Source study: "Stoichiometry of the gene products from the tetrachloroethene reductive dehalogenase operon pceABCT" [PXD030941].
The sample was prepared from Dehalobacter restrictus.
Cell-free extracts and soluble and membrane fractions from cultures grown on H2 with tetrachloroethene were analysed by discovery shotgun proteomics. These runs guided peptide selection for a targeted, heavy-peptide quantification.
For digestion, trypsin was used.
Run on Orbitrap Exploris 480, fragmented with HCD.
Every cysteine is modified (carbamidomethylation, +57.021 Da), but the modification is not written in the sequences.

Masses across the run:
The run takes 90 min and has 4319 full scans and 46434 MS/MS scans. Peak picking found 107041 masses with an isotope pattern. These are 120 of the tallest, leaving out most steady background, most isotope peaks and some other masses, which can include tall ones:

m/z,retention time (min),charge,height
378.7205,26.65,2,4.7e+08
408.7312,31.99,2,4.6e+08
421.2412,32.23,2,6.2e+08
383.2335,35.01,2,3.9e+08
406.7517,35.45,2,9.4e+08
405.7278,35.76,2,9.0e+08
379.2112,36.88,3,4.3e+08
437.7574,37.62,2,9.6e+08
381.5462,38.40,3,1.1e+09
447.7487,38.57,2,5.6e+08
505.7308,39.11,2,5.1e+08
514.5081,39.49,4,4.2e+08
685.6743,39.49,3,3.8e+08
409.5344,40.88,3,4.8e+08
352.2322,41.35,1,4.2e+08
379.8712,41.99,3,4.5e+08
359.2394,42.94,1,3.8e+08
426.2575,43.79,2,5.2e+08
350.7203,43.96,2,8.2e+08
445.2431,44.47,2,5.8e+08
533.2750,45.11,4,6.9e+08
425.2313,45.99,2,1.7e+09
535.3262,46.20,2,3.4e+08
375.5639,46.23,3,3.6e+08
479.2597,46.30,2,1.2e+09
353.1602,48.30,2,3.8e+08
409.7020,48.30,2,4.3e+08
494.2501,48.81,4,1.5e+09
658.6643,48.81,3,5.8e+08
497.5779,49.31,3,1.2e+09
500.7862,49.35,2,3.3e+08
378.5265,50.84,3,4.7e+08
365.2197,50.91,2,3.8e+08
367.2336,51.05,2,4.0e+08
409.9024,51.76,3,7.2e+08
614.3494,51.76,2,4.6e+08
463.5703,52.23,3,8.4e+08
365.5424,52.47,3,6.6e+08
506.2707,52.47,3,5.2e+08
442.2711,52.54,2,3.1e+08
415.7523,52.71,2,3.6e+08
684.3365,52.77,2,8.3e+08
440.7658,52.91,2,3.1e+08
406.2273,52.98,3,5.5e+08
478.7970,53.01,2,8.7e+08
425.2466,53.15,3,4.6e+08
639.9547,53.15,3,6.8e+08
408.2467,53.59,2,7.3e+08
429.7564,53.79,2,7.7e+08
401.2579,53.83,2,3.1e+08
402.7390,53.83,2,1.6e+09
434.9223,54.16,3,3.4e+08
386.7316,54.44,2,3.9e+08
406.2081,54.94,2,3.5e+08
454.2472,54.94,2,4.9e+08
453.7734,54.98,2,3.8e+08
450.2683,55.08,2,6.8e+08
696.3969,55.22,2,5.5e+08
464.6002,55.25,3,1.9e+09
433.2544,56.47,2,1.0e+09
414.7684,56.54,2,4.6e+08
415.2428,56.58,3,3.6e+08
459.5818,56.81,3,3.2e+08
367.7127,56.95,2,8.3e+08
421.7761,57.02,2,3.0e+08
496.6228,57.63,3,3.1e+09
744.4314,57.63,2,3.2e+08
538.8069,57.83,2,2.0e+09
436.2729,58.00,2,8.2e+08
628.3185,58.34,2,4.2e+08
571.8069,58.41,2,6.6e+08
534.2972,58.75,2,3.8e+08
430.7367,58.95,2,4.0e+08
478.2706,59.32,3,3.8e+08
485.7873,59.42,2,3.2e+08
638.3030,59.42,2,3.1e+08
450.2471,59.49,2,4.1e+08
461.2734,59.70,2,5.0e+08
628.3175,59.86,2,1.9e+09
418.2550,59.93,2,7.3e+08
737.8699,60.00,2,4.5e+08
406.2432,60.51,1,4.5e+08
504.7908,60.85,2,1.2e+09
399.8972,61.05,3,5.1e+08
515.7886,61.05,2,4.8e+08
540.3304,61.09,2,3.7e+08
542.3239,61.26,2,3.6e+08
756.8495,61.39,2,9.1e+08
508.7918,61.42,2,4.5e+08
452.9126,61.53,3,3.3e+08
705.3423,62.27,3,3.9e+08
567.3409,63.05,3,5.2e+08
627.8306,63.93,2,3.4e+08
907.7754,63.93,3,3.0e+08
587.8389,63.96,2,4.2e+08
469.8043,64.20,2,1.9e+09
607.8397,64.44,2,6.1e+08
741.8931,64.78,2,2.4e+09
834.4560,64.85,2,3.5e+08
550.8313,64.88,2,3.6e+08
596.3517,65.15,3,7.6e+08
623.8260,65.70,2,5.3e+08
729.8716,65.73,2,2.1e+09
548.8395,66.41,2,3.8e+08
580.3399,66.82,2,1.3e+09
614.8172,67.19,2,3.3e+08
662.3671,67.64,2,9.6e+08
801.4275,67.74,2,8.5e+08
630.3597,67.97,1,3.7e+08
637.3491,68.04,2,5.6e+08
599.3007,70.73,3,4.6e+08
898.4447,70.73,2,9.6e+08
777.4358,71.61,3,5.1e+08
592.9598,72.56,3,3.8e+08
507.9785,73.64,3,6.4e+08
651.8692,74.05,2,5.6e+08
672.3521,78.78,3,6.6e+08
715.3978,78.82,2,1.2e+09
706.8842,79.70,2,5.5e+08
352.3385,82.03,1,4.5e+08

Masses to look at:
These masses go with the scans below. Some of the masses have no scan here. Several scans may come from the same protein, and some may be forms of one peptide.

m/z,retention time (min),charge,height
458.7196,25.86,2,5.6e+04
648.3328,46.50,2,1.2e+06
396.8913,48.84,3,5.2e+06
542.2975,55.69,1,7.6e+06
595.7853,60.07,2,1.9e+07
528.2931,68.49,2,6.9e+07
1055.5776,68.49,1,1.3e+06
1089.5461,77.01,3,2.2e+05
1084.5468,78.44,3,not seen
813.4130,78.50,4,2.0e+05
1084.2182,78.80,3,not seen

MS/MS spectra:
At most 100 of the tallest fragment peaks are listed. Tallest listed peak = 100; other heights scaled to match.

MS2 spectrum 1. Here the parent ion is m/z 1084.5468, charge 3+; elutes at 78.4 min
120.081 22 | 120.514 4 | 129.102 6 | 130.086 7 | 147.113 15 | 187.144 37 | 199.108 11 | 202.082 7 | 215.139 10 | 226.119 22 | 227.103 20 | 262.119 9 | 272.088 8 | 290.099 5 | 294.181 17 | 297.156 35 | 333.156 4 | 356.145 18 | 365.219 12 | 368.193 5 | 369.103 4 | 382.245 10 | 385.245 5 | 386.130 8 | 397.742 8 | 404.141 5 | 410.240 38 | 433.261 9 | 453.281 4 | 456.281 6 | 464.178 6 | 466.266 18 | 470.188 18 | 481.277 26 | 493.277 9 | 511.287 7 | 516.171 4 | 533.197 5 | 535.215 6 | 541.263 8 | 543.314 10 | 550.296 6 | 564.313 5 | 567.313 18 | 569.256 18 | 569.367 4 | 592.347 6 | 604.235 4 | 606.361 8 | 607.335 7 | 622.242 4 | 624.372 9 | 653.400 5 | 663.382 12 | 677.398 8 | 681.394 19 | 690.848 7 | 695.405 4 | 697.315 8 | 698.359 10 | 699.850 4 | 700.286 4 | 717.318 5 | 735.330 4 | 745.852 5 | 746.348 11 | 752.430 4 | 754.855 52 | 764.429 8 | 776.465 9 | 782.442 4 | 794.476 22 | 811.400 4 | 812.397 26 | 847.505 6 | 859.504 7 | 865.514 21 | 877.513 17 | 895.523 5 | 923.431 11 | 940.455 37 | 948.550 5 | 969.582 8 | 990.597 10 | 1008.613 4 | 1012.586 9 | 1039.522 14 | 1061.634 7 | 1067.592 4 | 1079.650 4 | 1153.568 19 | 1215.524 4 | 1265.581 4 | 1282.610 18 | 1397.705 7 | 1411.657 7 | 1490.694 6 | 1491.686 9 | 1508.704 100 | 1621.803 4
Putative peptide: TIPQAIASLLAFNSDSLPEENVQNMTTAFK selected as M+1 (confidence 70%); else TIPQAIASLLAFN[Deamidated]SDSLPEENVQNMTTAFK (confidence 30%)
The 1 Da shift has two readings: isotope or deamidation.
From: DAK2 domain-containing protein (GQ588_05500, A0A857DFT1)
Explained peaks (top candidate): 1508.704 -> y13; 754.855 -> y13^2+; 410.240 -> internal IPQA; 187.144 -> a2; 940.455 -> y8; 297.156 -> internal PQA; 812.397 -> y7; 481.277 -> internal PQAIA; 120.081 -> imm(F); 226.119 -> internal PQ; 227.103 -> internal PE; 1153.568 -> y10; 1282.610 -> y11; 470.188 -> internal PEEN; 567.313 -> y5; 569.256 -> internal PEENV; 466.266 -> y4; 356.145 -> internal PEE; 294.181 -> y2; 877.513 -> b9-H2O; 147.113 -> y1; 1039.522 -> y9; 365.219 -> y3; 199.108 -> internal PE-CO; 923.431 -> y8-NH3; 746.348 -> y13-NH3^2+; 698.359 -> y6; 215.139 -> b2; 990.597 -> b10-H2O; 1491.686 -> y13-NH3; 262.119 -> internal FN; 624.372 -> b6; 493.277 -> b5-H2O; 272.088 -> internal SDS-H2O; 764.429 -> b8-H2O; 677.398 -> b7-H2O; 697.315 -> internal PEENVQ; 606.361 -> b6-H2O; 1061.634 -> b11-H2O; 511.287 -> b5; 1411.657 -> y12; 130.086 -> y1-NH3; 202.082 -> internal NS; 464.178 -> internal FNSD; 129.102 -> y1-H2O; 1490.694 -> y13-H2O; 895.523 -> b9; 745.852 -> y13-H2O^2+; 385.245 -> internal IASL; 404.141 -> internal NSDS; 290.099 -> internal SDS; 811.400 -> y14^2+; 1008.613 -> b10; 1265.581 -> y11-NH3; 695.405 -> b7; 1621.803 -> y14; 333.156 -> internal AFN; 782.442 -> b8; 1079.650 -> b11

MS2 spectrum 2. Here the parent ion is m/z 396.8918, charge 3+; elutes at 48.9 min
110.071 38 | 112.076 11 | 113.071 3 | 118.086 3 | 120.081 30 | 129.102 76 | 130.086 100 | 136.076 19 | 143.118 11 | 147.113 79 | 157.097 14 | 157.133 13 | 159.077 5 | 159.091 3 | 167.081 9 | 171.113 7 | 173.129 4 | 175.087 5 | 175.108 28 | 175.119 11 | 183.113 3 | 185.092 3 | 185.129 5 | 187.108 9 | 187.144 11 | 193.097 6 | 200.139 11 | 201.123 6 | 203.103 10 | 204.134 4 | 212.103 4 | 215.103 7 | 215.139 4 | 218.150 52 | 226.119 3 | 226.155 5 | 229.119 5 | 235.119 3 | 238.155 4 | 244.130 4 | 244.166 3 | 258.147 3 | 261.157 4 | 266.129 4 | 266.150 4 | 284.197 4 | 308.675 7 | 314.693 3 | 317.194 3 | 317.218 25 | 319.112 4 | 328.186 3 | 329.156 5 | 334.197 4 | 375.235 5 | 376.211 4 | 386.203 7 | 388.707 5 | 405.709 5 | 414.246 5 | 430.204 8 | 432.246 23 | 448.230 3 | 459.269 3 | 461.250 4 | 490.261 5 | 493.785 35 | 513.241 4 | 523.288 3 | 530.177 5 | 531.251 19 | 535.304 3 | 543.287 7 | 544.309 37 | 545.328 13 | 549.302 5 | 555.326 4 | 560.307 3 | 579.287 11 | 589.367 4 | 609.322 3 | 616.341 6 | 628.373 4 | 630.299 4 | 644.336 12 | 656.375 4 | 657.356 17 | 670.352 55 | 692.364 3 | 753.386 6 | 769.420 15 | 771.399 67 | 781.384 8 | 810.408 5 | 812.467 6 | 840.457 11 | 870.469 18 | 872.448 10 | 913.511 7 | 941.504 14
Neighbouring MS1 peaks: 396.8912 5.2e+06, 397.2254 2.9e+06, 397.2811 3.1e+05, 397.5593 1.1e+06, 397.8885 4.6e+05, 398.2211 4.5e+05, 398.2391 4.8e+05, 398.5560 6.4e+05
Putative peptide: TTGRDILDVAK (confidence 99%)
From: DAK2 domain-containing protein (GQ588_05500, A0A857DFT1)
Explained peaks: 130.086 -> y1-NH3; 147.113 -> y1; 129.102 -> y1-H2O; 218.150 -> y2; 544.309 -> y10^2+; 493.785 -> y9^2+; 175.108 -> a2; 317.218 -> y3; 432.246 -> y4; 531.251 -> b5; 545.328 -> y5; 644.336 -> b6; 200.139 -> y2-H2O; 872.448 -> b8; 203.103 -> b2; 430.204 -> internal TGRD; 201.123 -> y2-NH3; 616.341 -> a6; 329.156 -> internal GRD; 513.241 -> b5-H2O; 266.129 -> b5^2+; 185.092 -> b2-H2O; 535.304 -> y10-H2O^2+; 328.186 -> internal LDV

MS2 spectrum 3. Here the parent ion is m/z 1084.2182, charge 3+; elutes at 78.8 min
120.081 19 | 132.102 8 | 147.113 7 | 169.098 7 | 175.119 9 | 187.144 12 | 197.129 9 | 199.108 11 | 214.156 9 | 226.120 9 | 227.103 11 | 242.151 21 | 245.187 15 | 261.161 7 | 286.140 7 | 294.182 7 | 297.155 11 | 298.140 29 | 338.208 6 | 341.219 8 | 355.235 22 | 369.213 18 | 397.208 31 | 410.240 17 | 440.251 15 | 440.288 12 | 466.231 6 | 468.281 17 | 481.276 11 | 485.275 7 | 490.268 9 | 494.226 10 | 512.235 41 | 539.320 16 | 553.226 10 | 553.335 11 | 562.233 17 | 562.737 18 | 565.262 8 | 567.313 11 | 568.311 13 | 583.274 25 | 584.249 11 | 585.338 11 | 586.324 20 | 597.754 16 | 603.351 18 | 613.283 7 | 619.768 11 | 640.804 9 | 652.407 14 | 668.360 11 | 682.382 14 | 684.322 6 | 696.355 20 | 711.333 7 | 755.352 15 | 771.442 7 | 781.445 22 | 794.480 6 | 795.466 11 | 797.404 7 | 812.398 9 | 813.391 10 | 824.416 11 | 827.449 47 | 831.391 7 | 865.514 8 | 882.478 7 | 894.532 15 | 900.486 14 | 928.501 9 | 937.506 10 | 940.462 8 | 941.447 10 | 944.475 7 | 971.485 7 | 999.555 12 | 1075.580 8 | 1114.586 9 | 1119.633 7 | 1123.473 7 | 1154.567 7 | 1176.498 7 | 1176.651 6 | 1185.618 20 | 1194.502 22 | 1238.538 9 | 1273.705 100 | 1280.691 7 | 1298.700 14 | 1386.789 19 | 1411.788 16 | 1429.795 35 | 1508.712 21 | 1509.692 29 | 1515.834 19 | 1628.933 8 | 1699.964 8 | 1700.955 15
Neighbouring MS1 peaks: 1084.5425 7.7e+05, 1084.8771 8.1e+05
Putative peptide: TIPQAIASLLAFNSDSLPEENVQNMTTAFK (confidence 60%); else something unlisted (confidence 40%)
From: DAK2 domain-containing protein (GQ588_05500, A0A857DFT1), if the peptide is right
Explained peaks: 1508.712 -> y13; 120.081 -> imm(F); 440.251 -> b4; 187.144 -> a2; 567.313 -> y5; 812.398 -> y7; 197.129 -> b2-H2O; 940.462 -> y8; 147.113 -> y1; 294.182 -> y2

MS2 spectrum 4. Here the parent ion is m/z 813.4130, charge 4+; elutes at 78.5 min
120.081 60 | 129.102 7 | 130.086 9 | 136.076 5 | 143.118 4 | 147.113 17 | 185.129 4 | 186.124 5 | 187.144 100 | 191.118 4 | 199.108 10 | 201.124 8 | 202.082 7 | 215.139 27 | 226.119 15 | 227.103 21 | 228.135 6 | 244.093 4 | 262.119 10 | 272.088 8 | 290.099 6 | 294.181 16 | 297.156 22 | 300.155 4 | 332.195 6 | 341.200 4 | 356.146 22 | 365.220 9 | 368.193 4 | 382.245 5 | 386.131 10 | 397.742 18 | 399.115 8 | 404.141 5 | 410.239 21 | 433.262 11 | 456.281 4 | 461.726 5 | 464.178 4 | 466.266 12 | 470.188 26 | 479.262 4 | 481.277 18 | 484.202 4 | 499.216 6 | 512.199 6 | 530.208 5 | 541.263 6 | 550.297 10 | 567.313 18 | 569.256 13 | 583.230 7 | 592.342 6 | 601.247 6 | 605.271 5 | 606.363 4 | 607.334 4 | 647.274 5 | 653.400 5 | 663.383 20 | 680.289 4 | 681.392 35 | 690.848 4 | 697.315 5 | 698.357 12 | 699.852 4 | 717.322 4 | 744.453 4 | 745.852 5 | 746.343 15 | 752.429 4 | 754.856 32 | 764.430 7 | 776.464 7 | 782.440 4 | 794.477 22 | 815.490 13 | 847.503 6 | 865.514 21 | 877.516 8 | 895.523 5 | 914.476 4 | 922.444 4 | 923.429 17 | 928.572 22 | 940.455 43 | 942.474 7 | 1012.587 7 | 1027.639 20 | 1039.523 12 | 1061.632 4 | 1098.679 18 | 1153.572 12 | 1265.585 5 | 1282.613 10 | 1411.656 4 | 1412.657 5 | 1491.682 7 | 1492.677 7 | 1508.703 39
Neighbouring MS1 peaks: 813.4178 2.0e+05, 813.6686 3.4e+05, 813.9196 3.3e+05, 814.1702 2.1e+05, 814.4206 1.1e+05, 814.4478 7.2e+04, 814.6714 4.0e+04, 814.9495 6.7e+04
Putative peptide: TIPQAIASLLAFNSDSLPEENVQNMTTAFK (confidence 99%)
From: DAK2 domain-containing protein (GQ588_05500, A0A857DFT1)
Explained peaks: 187.144 -> a2; 120.081 -> imm(F); 940.455 -> y8; 1508.703 -> y13; 754.856 -> y13^2+; 215.139 -> b2; 470.188 -> internal PEEN; 297.156 -> internal PQA; 356.146 -> internal PEE; 227.103 -> internal PE; 410.239 -> internal IPQA; 481.277 -> internal PQAIA; 567.313 -> y5; 923.429 -> y8-NH3; 147.113 -> y1; 294.181 -> y2; 746.343 -> y13-NH3^2+; 226.119 -> internal PQ; 569.256 -> internal PEENV; 1153.572 -> y10; 1039.523 -> y9; 698.357 -> y6; 466.266 -> y4; 199.108 -> internal PE-CO; 262.119 -> internal FN; 1282.613 -> y11; 130.086 -> y1-NH3; 365.220 -> y3; 272.088 -> internal SDS-H2O; 877.516 -> b9-H2O; 201.124 -> internal SL; 1492.677 -> y13-NH3 13C; 202.082 -> internal NS; 129.102 -> y1-H2O; 764.430 -> b8-H2O; 1491.682 -> y13-NH3; 332.195 -> internal LAF; 228.135 -> internal VQ; 290.099 -> internal SDS; 745.852 -> y13-H2O^2+; 461.726 -> y8-H2O^2+; 404.141 -> internal NSDS; 697.315 -> internal PEENVQ; 895.523 -> b9; 1265.585 -> y11-NH3; 1412.657 -> y12 13C; 464.178 -> internal FNSD; 1411.656 -> y12; 1061.632 -> b11-H2O; 185.129 -> internal AI; 244.093 -> internal EN; 782.440 -> b8; 922.444 -> y8-H2O; 606.363 -> b6-H2O

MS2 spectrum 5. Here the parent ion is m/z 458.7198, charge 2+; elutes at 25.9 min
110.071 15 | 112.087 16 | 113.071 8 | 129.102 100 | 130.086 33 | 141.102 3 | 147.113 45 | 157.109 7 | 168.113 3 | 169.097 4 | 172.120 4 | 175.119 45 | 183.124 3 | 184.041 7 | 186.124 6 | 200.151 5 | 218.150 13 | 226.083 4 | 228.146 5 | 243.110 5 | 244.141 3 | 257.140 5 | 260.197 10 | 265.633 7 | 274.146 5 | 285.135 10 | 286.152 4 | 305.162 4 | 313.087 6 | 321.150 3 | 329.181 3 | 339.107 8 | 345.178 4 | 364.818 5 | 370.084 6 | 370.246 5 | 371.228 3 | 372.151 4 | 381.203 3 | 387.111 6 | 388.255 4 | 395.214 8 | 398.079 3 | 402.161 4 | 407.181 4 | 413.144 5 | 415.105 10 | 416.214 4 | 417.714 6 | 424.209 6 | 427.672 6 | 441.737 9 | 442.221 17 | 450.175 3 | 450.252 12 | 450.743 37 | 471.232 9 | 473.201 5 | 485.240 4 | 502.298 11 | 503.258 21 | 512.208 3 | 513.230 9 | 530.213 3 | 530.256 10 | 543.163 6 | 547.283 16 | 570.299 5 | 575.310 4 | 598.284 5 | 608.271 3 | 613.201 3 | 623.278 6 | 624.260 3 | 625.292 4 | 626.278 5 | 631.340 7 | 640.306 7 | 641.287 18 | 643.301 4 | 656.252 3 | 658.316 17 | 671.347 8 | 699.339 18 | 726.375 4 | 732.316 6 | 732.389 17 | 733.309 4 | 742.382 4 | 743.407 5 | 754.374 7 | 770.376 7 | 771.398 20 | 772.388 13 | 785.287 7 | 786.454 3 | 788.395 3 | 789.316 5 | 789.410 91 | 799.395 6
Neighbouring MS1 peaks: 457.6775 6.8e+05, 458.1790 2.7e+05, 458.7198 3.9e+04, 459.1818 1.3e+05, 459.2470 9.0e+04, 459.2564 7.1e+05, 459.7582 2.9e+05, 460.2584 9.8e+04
Putative peptide: not identified
Several fragments fit a peptide of similar m/z: KGTENQLK (2+), giving 147.113 -> y1; 186.124 -> b2; 260.197 -> y2; 388.255 -> y3; 416.214 -> b4; 502.298 -> y4; 530.256 -> b5; 631.340 -> y5; 658.316 -> b6; 732.389 -> y6; 771.398 -> b7; 789.410 -> y7

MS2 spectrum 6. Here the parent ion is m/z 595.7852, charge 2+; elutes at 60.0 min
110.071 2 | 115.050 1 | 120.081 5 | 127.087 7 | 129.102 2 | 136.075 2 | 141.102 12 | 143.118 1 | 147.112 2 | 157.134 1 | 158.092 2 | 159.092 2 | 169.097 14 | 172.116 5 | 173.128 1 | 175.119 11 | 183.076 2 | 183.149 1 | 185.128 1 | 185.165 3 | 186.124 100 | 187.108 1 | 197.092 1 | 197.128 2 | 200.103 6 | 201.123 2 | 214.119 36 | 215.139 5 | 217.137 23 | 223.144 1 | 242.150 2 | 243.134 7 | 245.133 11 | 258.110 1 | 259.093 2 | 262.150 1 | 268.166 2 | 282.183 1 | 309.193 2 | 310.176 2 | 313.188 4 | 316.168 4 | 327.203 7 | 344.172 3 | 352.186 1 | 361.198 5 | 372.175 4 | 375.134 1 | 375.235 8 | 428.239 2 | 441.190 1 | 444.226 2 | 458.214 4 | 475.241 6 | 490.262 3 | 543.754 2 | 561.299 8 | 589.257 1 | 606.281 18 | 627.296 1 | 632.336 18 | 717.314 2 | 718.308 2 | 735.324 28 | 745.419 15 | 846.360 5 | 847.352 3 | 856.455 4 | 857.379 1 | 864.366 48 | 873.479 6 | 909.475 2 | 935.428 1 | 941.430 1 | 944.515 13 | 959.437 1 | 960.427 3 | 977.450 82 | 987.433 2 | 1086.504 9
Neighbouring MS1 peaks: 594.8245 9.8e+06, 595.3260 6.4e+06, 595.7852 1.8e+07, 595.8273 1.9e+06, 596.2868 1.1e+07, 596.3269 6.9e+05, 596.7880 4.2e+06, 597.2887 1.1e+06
Putative peptide: NVLEEMNWR (confidence 99%)
From: DAK2 domain-containing protein (GQ588_05500, A0A857DFT1)
Explained peaks: 186.124 -> a2; 977.450 -> y7; 864.366 -> y6; 214.119 -> b2; 735.324 -> y5; 606.281 -> y4; 175.119 -> y1; 327.203 -> b3; 243.134 -> internal LE; 475.241 -> y3; 846.360 -> y6-H2O; 215.139 -> internal LE-CO; 361.198 -> y2; 458.214 -> y3-NH3; 372.175 -> internal LEE; 960.427 -> y7-NH3; 344.172 -> y2-NH3; 717.314 -> y5-H2O; 310.176 -> b3-NH3; 159.092 -> imm(W); 158.092 -> y1-NH3; 309.193 -> b3-H2O; 259.093 -> internal EE; 589.257 -> y4-NH3; 197.092 -> b2-NH3; 959.437 -> y7-H2O; 375.134 -> internal EMN
Further peaks fit a co-eluting peptide: MLAQLAADISR (2+), giving 245.133 -> b2; 262.150 -> y2; 316.168 -> b3; 375.235 -> y3; 444.226 -> b4; 490.262 -> y4; 561.299 -> y5; 632.336 -> y6; 745.419 -> y7; 873.479 -> y8; 944.515 -> y9

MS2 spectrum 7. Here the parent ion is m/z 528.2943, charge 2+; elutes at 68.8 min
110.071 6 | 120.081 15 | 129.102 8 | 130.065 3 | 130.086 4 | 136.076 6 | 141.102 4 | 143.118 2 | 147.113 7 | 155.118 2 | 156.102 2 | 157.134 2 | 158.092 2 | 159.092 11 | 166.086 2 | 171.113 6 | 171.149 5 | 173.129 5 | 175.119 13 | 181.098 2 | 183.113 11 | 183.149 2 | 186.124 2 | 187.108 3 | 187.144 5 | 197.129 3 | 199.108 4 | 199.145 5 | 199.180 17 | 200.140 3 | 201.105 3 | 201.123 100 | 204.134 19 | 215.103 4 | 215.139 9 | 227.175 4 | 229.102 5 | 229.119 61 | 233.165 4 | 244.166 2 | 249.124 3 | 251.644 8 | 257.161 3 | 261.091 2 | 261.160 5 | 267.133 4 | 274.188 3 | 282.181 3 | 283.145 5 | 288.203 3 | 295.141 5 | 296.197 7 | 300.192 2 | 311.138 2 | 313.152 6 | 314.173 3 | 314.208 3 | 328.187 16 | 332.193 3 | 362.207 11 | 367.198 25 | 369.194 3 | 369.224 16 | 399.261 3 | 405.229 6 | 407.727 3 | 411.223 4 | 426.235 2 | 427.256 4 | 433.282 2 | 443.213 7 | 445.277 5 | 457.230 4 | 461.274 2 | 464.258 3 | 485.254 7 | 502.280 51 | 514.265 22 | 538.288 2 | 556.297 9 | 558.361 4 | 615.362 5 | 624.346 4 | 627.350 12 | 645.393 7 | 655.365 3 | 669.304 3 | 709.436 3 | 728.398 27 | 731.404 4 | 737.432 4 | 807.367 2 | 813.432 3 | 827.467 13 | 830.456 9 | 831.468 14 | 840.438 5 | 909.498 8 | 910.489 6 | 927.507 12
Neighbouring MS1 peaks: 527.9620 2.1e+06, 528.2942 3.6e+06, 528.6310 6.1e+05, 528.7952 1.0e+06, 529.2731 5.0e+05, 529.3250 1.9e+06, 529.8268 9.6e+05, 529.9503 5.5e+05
Putative peptide: DLVTIFYGK (confidence 99%)
From: DAK2 domain-containing protein (GQ588_05500, A0A857DFT1)
Explained peaks: 201.123 -> a2; 229.119 -> b2; 728.398 -> y6; 367.198 -> y3; 514.265 -> y4; 204.134 -> y2; 328.187 -> b3; 120.081 -> imm(F); 827.467 -> y7; 627.350 -> y5; 362.207 -> internal TIF; 215.139 -> internal TI; 129.102 -> y1-H2O; 147.113 -> y1; 296.197 -> internal LVT-H2O; 136.076 -> imm(Y); 405.229 -> y7-H2O^2+; 187.144 -> internal TI-CO; 261.160 -> internal IF; 283.145 -> internal FY-CO; 233.165 -> internal IF-CO; 130.086 -> y1-NH3; 411.223 -> b4-H2O; 187.108 -> y2-NH3; 314.208 -> internal LVT; 249.124 -> y4-NH3^2+; 197.129 -> internal TI-H2O; 461.274 -> internal VTIF; 186.124 -> y2-H2O; 300.192 -> a3; 311.138 -> internal FY
Further peaks fit a co-eluting peptide: LDVVEVPTNLPMVR (3+), giving 175.119 -> y1; 274.188 -> y2; 427.256 -> b4; 502.280 -> y4; 556.297 -> b5; 615.362 -> y5; 655.365 -> b6; 830.456 -> y7; 927.507 -> y8

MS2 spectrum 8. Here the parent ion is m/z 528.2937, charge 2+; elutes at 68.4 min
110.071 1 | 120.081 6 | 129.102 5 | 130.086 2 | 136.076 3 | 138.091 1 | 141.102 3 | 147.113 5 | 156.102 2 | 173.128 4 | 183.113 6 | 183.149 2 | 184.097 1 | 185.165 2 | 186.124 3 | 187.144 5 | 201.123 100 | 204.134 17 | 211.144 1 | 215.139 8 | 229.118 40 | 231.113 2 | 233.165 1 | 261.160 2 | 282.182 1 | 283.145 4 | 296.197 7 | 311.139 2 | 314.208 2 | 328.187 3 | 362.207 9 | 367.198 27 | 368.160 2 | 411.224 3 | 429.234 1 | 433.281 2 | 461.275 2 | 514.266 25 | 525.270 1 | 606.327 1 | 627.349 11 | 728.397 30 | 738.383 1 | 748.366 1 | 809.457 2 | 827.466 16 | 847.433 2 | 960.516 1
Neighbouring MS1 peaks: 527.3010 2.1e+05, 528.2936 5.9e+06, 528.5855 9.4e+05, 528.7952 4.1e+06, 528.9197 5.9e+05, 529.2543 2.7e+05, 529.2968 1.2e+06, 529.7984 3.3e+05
Same precursor as scan 7 and at about the same time. The peaks in common include scan 7's b3, y1, y2, y3, y4, y5, y6 and y7.
Putative peptide: DLVTIFYGK (confidence 99%)
From: DAK2 domain-containing protein (GQ588_05500, A0A857DFT1)
Explained peaks: 201.123 -> a2; 229.118 -> b2; 728.397 -> y6; 367.198 -> y3; 514.266 -> y4; 204.134 -> y2; 827.466 -> y7; 627.349 -> y5; 362.207 -> internal TIF; 215.139 -> internal TI; 296.197 -> internal LVT-H2O; 120.081 -> imm(F); 147.113 -> y1; 187.144 -> internal TI-CO; 129.102 -> y1-H2O; 283.145 -> internal FY-CO; 186.124 -> y2-H2O; 136.076 -> imm(Y); 411.224 -> b4-H2O; 328.187 -> b3; 461.275 -> internal VTIF; 261.160 -> internal IF; 314.208 -> internal LVT; 130.086 -> y1-NH3; 311.139 -> internal FY; 368.160 -> internal FYG; 809.457 -> y7-H2O; 233.165 -> internal IF-CO; 525.270 -> internal TIFY; 429.234 -> b4

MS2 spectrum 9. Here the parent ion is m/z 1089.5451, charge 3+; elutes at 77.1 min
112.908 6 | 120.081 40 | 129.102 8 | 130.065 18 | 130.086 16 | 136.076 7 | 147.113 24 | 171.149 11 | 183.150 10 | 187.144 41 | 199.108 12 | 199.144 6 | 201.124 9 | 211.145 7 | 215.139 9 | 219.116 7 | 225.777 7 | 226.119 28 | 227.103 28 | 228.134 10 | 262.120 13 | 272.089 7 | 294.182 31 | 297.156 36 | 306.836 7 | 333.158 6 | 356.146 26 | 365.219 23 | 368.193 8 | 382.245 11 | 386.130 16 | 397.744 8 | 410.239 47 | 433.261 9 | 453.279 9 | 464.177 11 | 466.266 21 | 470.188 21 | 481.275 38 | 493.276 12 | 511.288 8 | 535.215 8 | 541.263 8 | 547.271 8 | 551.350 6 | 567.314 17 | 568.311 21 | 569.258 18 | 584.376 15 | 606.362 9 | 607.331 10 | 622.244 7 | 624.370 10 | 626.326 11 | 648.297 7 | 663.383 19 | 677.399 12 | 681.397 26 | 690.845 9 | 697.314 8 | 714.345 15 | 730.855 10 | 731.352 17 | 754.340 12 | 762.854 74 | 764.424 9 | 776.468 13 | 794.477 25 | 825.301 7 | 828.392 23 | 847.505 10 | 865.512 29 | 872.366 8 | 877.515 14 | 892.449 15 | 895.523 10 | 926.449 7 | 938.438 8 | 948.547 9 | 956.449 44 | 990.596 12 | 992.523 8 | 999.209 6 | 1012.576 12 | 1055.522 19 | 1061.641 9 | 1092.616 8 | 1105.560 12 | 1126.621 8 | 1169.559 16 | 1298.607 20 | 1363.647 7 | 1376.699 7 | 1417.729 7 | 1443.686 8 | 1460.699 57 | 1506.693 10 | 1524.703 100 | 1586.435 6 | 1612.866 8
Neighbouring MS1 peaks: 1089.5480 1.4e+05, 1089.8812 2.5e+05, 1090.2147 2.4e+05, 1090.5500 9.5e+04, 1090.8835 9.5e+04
Relative to scan 4, the neutral mass is about 15.99 Da heavier. Recurring here: scan 4's b2, b9, y1, y2, y3, y4 and y5. Shifted by that mass: that scan's y6 to 714.345, y8 to 956.449, y9 to 1055.522, y10 to 1169.559, y11 to 1298.607.
Putative peptide: TIPQAIASLLAFNSDSLPEENVQNM[Oxidation]TTAFK (confidence 99%)
From: DAK2 domain-containing protein (GQ588_05500, A0A857DFT1)
Explained peaks: 1524.703 -> y13; 762.854 -> y13^2+; 1460.699 -> y13-CH4SO; 410.239 -> internal IPQA; 956.449 -> y8; 187.144 -> a2; 120.081 -> imm(F); 481.275 -> internal PQAIA; 297.156 -> internal PQA; 294.182 -> y2; 226.119 -> internal PQ; 227.103 -> internal PE; 356.146 -> internal PEE; 147.113 -> y1; 828.392 -> y7; 365.219 -> y3; 568.311 -> internal PQAIAS; 466.266 -> y4; 470.188 -> internal PEEN; 1298.607 -> y11; 1055.522 -> y9; 569.258 -> internal PEENV; 567.314 -> y5; 731.352 -> y13-CH4SO^2+ 13C; 1169.559 -> y10; 130.086 -> y1-NH3; 892.449 -> y8-CH4SO; 714.345 -> y6; 877.515 -> b9-H2O; 262.120 -> internal FN; 990.596 -> b10-H2O; 493.276 -> b5-H2O; 199.108 -> internal PE-CO; 677.399 -> b7-H2O; 754.340 -> y13-NH3^2+; 1105.560 -> y10-CH4SO; 464.177 -> internal FNSD; 895.523 -> b9; 624.370 -> b6; 183.150 -> internal IP-CO; 730.855 -> y13-CH4SO^2+; 1506.693 -> y13-H2O; 228.134 -> internal VQ; 764.424 -> b8-H2O; 215.139 -> b2; 1061.641 -> b11-H2O; 201.124 -> internal SL; 606.362 -> b6-H2O; 697.314 -> y6-NH3; 129.102 -> y1-H2O; 938.438 -> y8-H2O; 511.288 -> b5; 1363.647 -> y12-CH4SO; 211.145 -> internal IP; 333.158 -> internal AFN

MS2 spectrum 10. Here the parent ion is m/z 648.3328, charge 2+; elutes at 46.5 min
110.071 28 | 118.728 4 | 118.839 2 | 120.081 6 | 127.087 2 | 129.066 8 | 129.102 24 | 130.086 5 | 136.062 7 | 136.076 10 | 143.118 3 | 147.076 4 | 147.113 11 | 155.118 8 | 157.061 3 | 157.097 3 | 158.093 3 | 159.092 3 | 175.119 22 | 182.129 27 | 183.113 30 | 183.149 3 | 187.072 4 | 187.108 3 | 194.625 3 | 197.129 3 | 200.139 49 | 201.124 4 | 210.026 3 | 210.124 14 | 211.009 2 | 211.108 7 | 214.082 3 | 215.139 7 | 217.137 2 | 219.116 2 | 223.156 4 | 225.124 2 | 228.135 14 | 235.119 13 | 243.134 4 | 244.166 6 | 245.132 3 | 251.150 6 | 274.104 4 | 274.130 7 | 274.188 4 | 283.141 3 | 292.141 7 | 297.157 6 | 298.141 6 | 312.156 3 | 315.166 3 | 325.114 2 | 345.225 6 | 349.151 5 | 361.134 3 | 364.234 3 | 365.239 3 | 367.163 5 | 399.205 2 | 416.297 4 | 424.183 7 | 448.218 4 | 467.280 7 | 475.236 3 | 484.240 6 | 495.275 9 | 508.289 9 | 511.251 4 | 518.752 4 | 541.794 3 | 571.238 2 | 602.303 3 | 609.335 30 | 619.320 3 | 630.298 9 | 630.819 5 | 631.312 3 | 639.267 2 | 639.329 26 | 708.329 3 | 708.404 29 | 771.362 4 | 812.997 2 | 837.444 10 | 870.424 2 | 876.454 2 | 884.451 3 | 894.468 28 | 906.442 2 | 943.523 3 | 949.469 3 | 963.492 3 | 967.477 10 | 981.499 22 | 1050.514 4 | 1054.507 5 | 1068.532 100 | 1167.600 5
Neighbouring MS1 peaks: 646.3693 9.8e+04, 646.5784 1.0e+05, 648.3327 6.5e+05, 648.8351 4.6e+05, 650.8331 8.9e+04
Putative peptide: QVSSGEVTYAVR (confidence 99%)
From: DAK2 domain-containing protein (GQ588_05500, A0A857DFT1)
Explained peaks: 1068.532 -> y10; 200.139 -> a2; 183.113 -> internal VT-H2O; 609.335 -> y5; 708.404 -> y6; 894.468 -> y8; 639.329 -> precursor-H2O^2+; 175.119 -> y1; 981.499 -> y9; 228.135 -> b2; 210.124 -> b2-H2O; 136.076 -> imm(Y); 837.444 -> y7; 508.289 -> y4; 211.108 -> b2-NH3; 345.225 -> y3; 298.141 -> b3-NH3; 297.157 -> b3-H2O; 1167.600 -> y11; 201.124 -> internal VT; 274.104 -> internal SGE; 187.072 -> internal GE; 1050.514 -> y10-H2O; 274.188 -> y2; 361.134 -> internal SSGE; 963.492 -> y9-H2O; 158.093 -> y1-NH3; 187.108 -> internal VS; 315.166 -> b3; 876.454 -> y8-H2O; 571.238 -> b6-NH3

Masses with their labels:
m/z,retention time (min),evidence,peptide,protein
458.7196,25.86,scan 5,unlabelled,-
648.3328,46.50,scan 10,QVSSGEVTYAVR,DAK2 domain-containing protein (A0A857DFT1)
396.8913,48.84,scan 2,TTGRDILDVAK,DAK2 domain-containing protein (A0A857DFT1)
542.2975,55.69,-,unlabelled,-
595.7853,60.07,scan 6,NVLEEMNWR,DAK2 domain-containing protein (A0A857DFT1)
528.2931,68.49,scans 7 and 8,DLVTIFYGK,DAK2 domain-containing protein (A0A857DFT1)
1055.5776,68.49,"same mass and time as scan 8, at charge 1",DLVTIFYGK,DAK2 domain-containing protein (A0A857DFT1)
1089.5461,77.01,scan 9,TIPQAIASLLAFNSDSLPEENVQNM[Oxidation]TTAFK,DAK2 domain-containing protein (A0A857DFT1)
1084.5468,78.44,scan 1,TIPQAIASLLAFNSDSLPEENVQNMTTAFK selected as M+1 (uncertain),DAK2 domain-containing protein (A0A857DFT1)
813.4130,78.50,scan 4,TIPQAIASLLAFNSDSLPEENVQNMTTAFK,DAK2 domain-containing protein (A0A857DFT1)
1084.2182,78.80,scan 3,TIPQAIASLLAFNSDSLPEENVQNMTTAFK (uncertain),"DAK2 domain-containing protein (A0A857DFT1), if the peptide is right"

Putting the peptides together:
- Scans 1, 2, 4, 6, 7, 8, 9 and 10: 5 peptides of DAK2 domain-containing protein (GQ588_05500, A0A857DFT1). These scans cover residues 439-480, 504-523 and 526-534 of its 574 residues. Scan 3 may belong here too.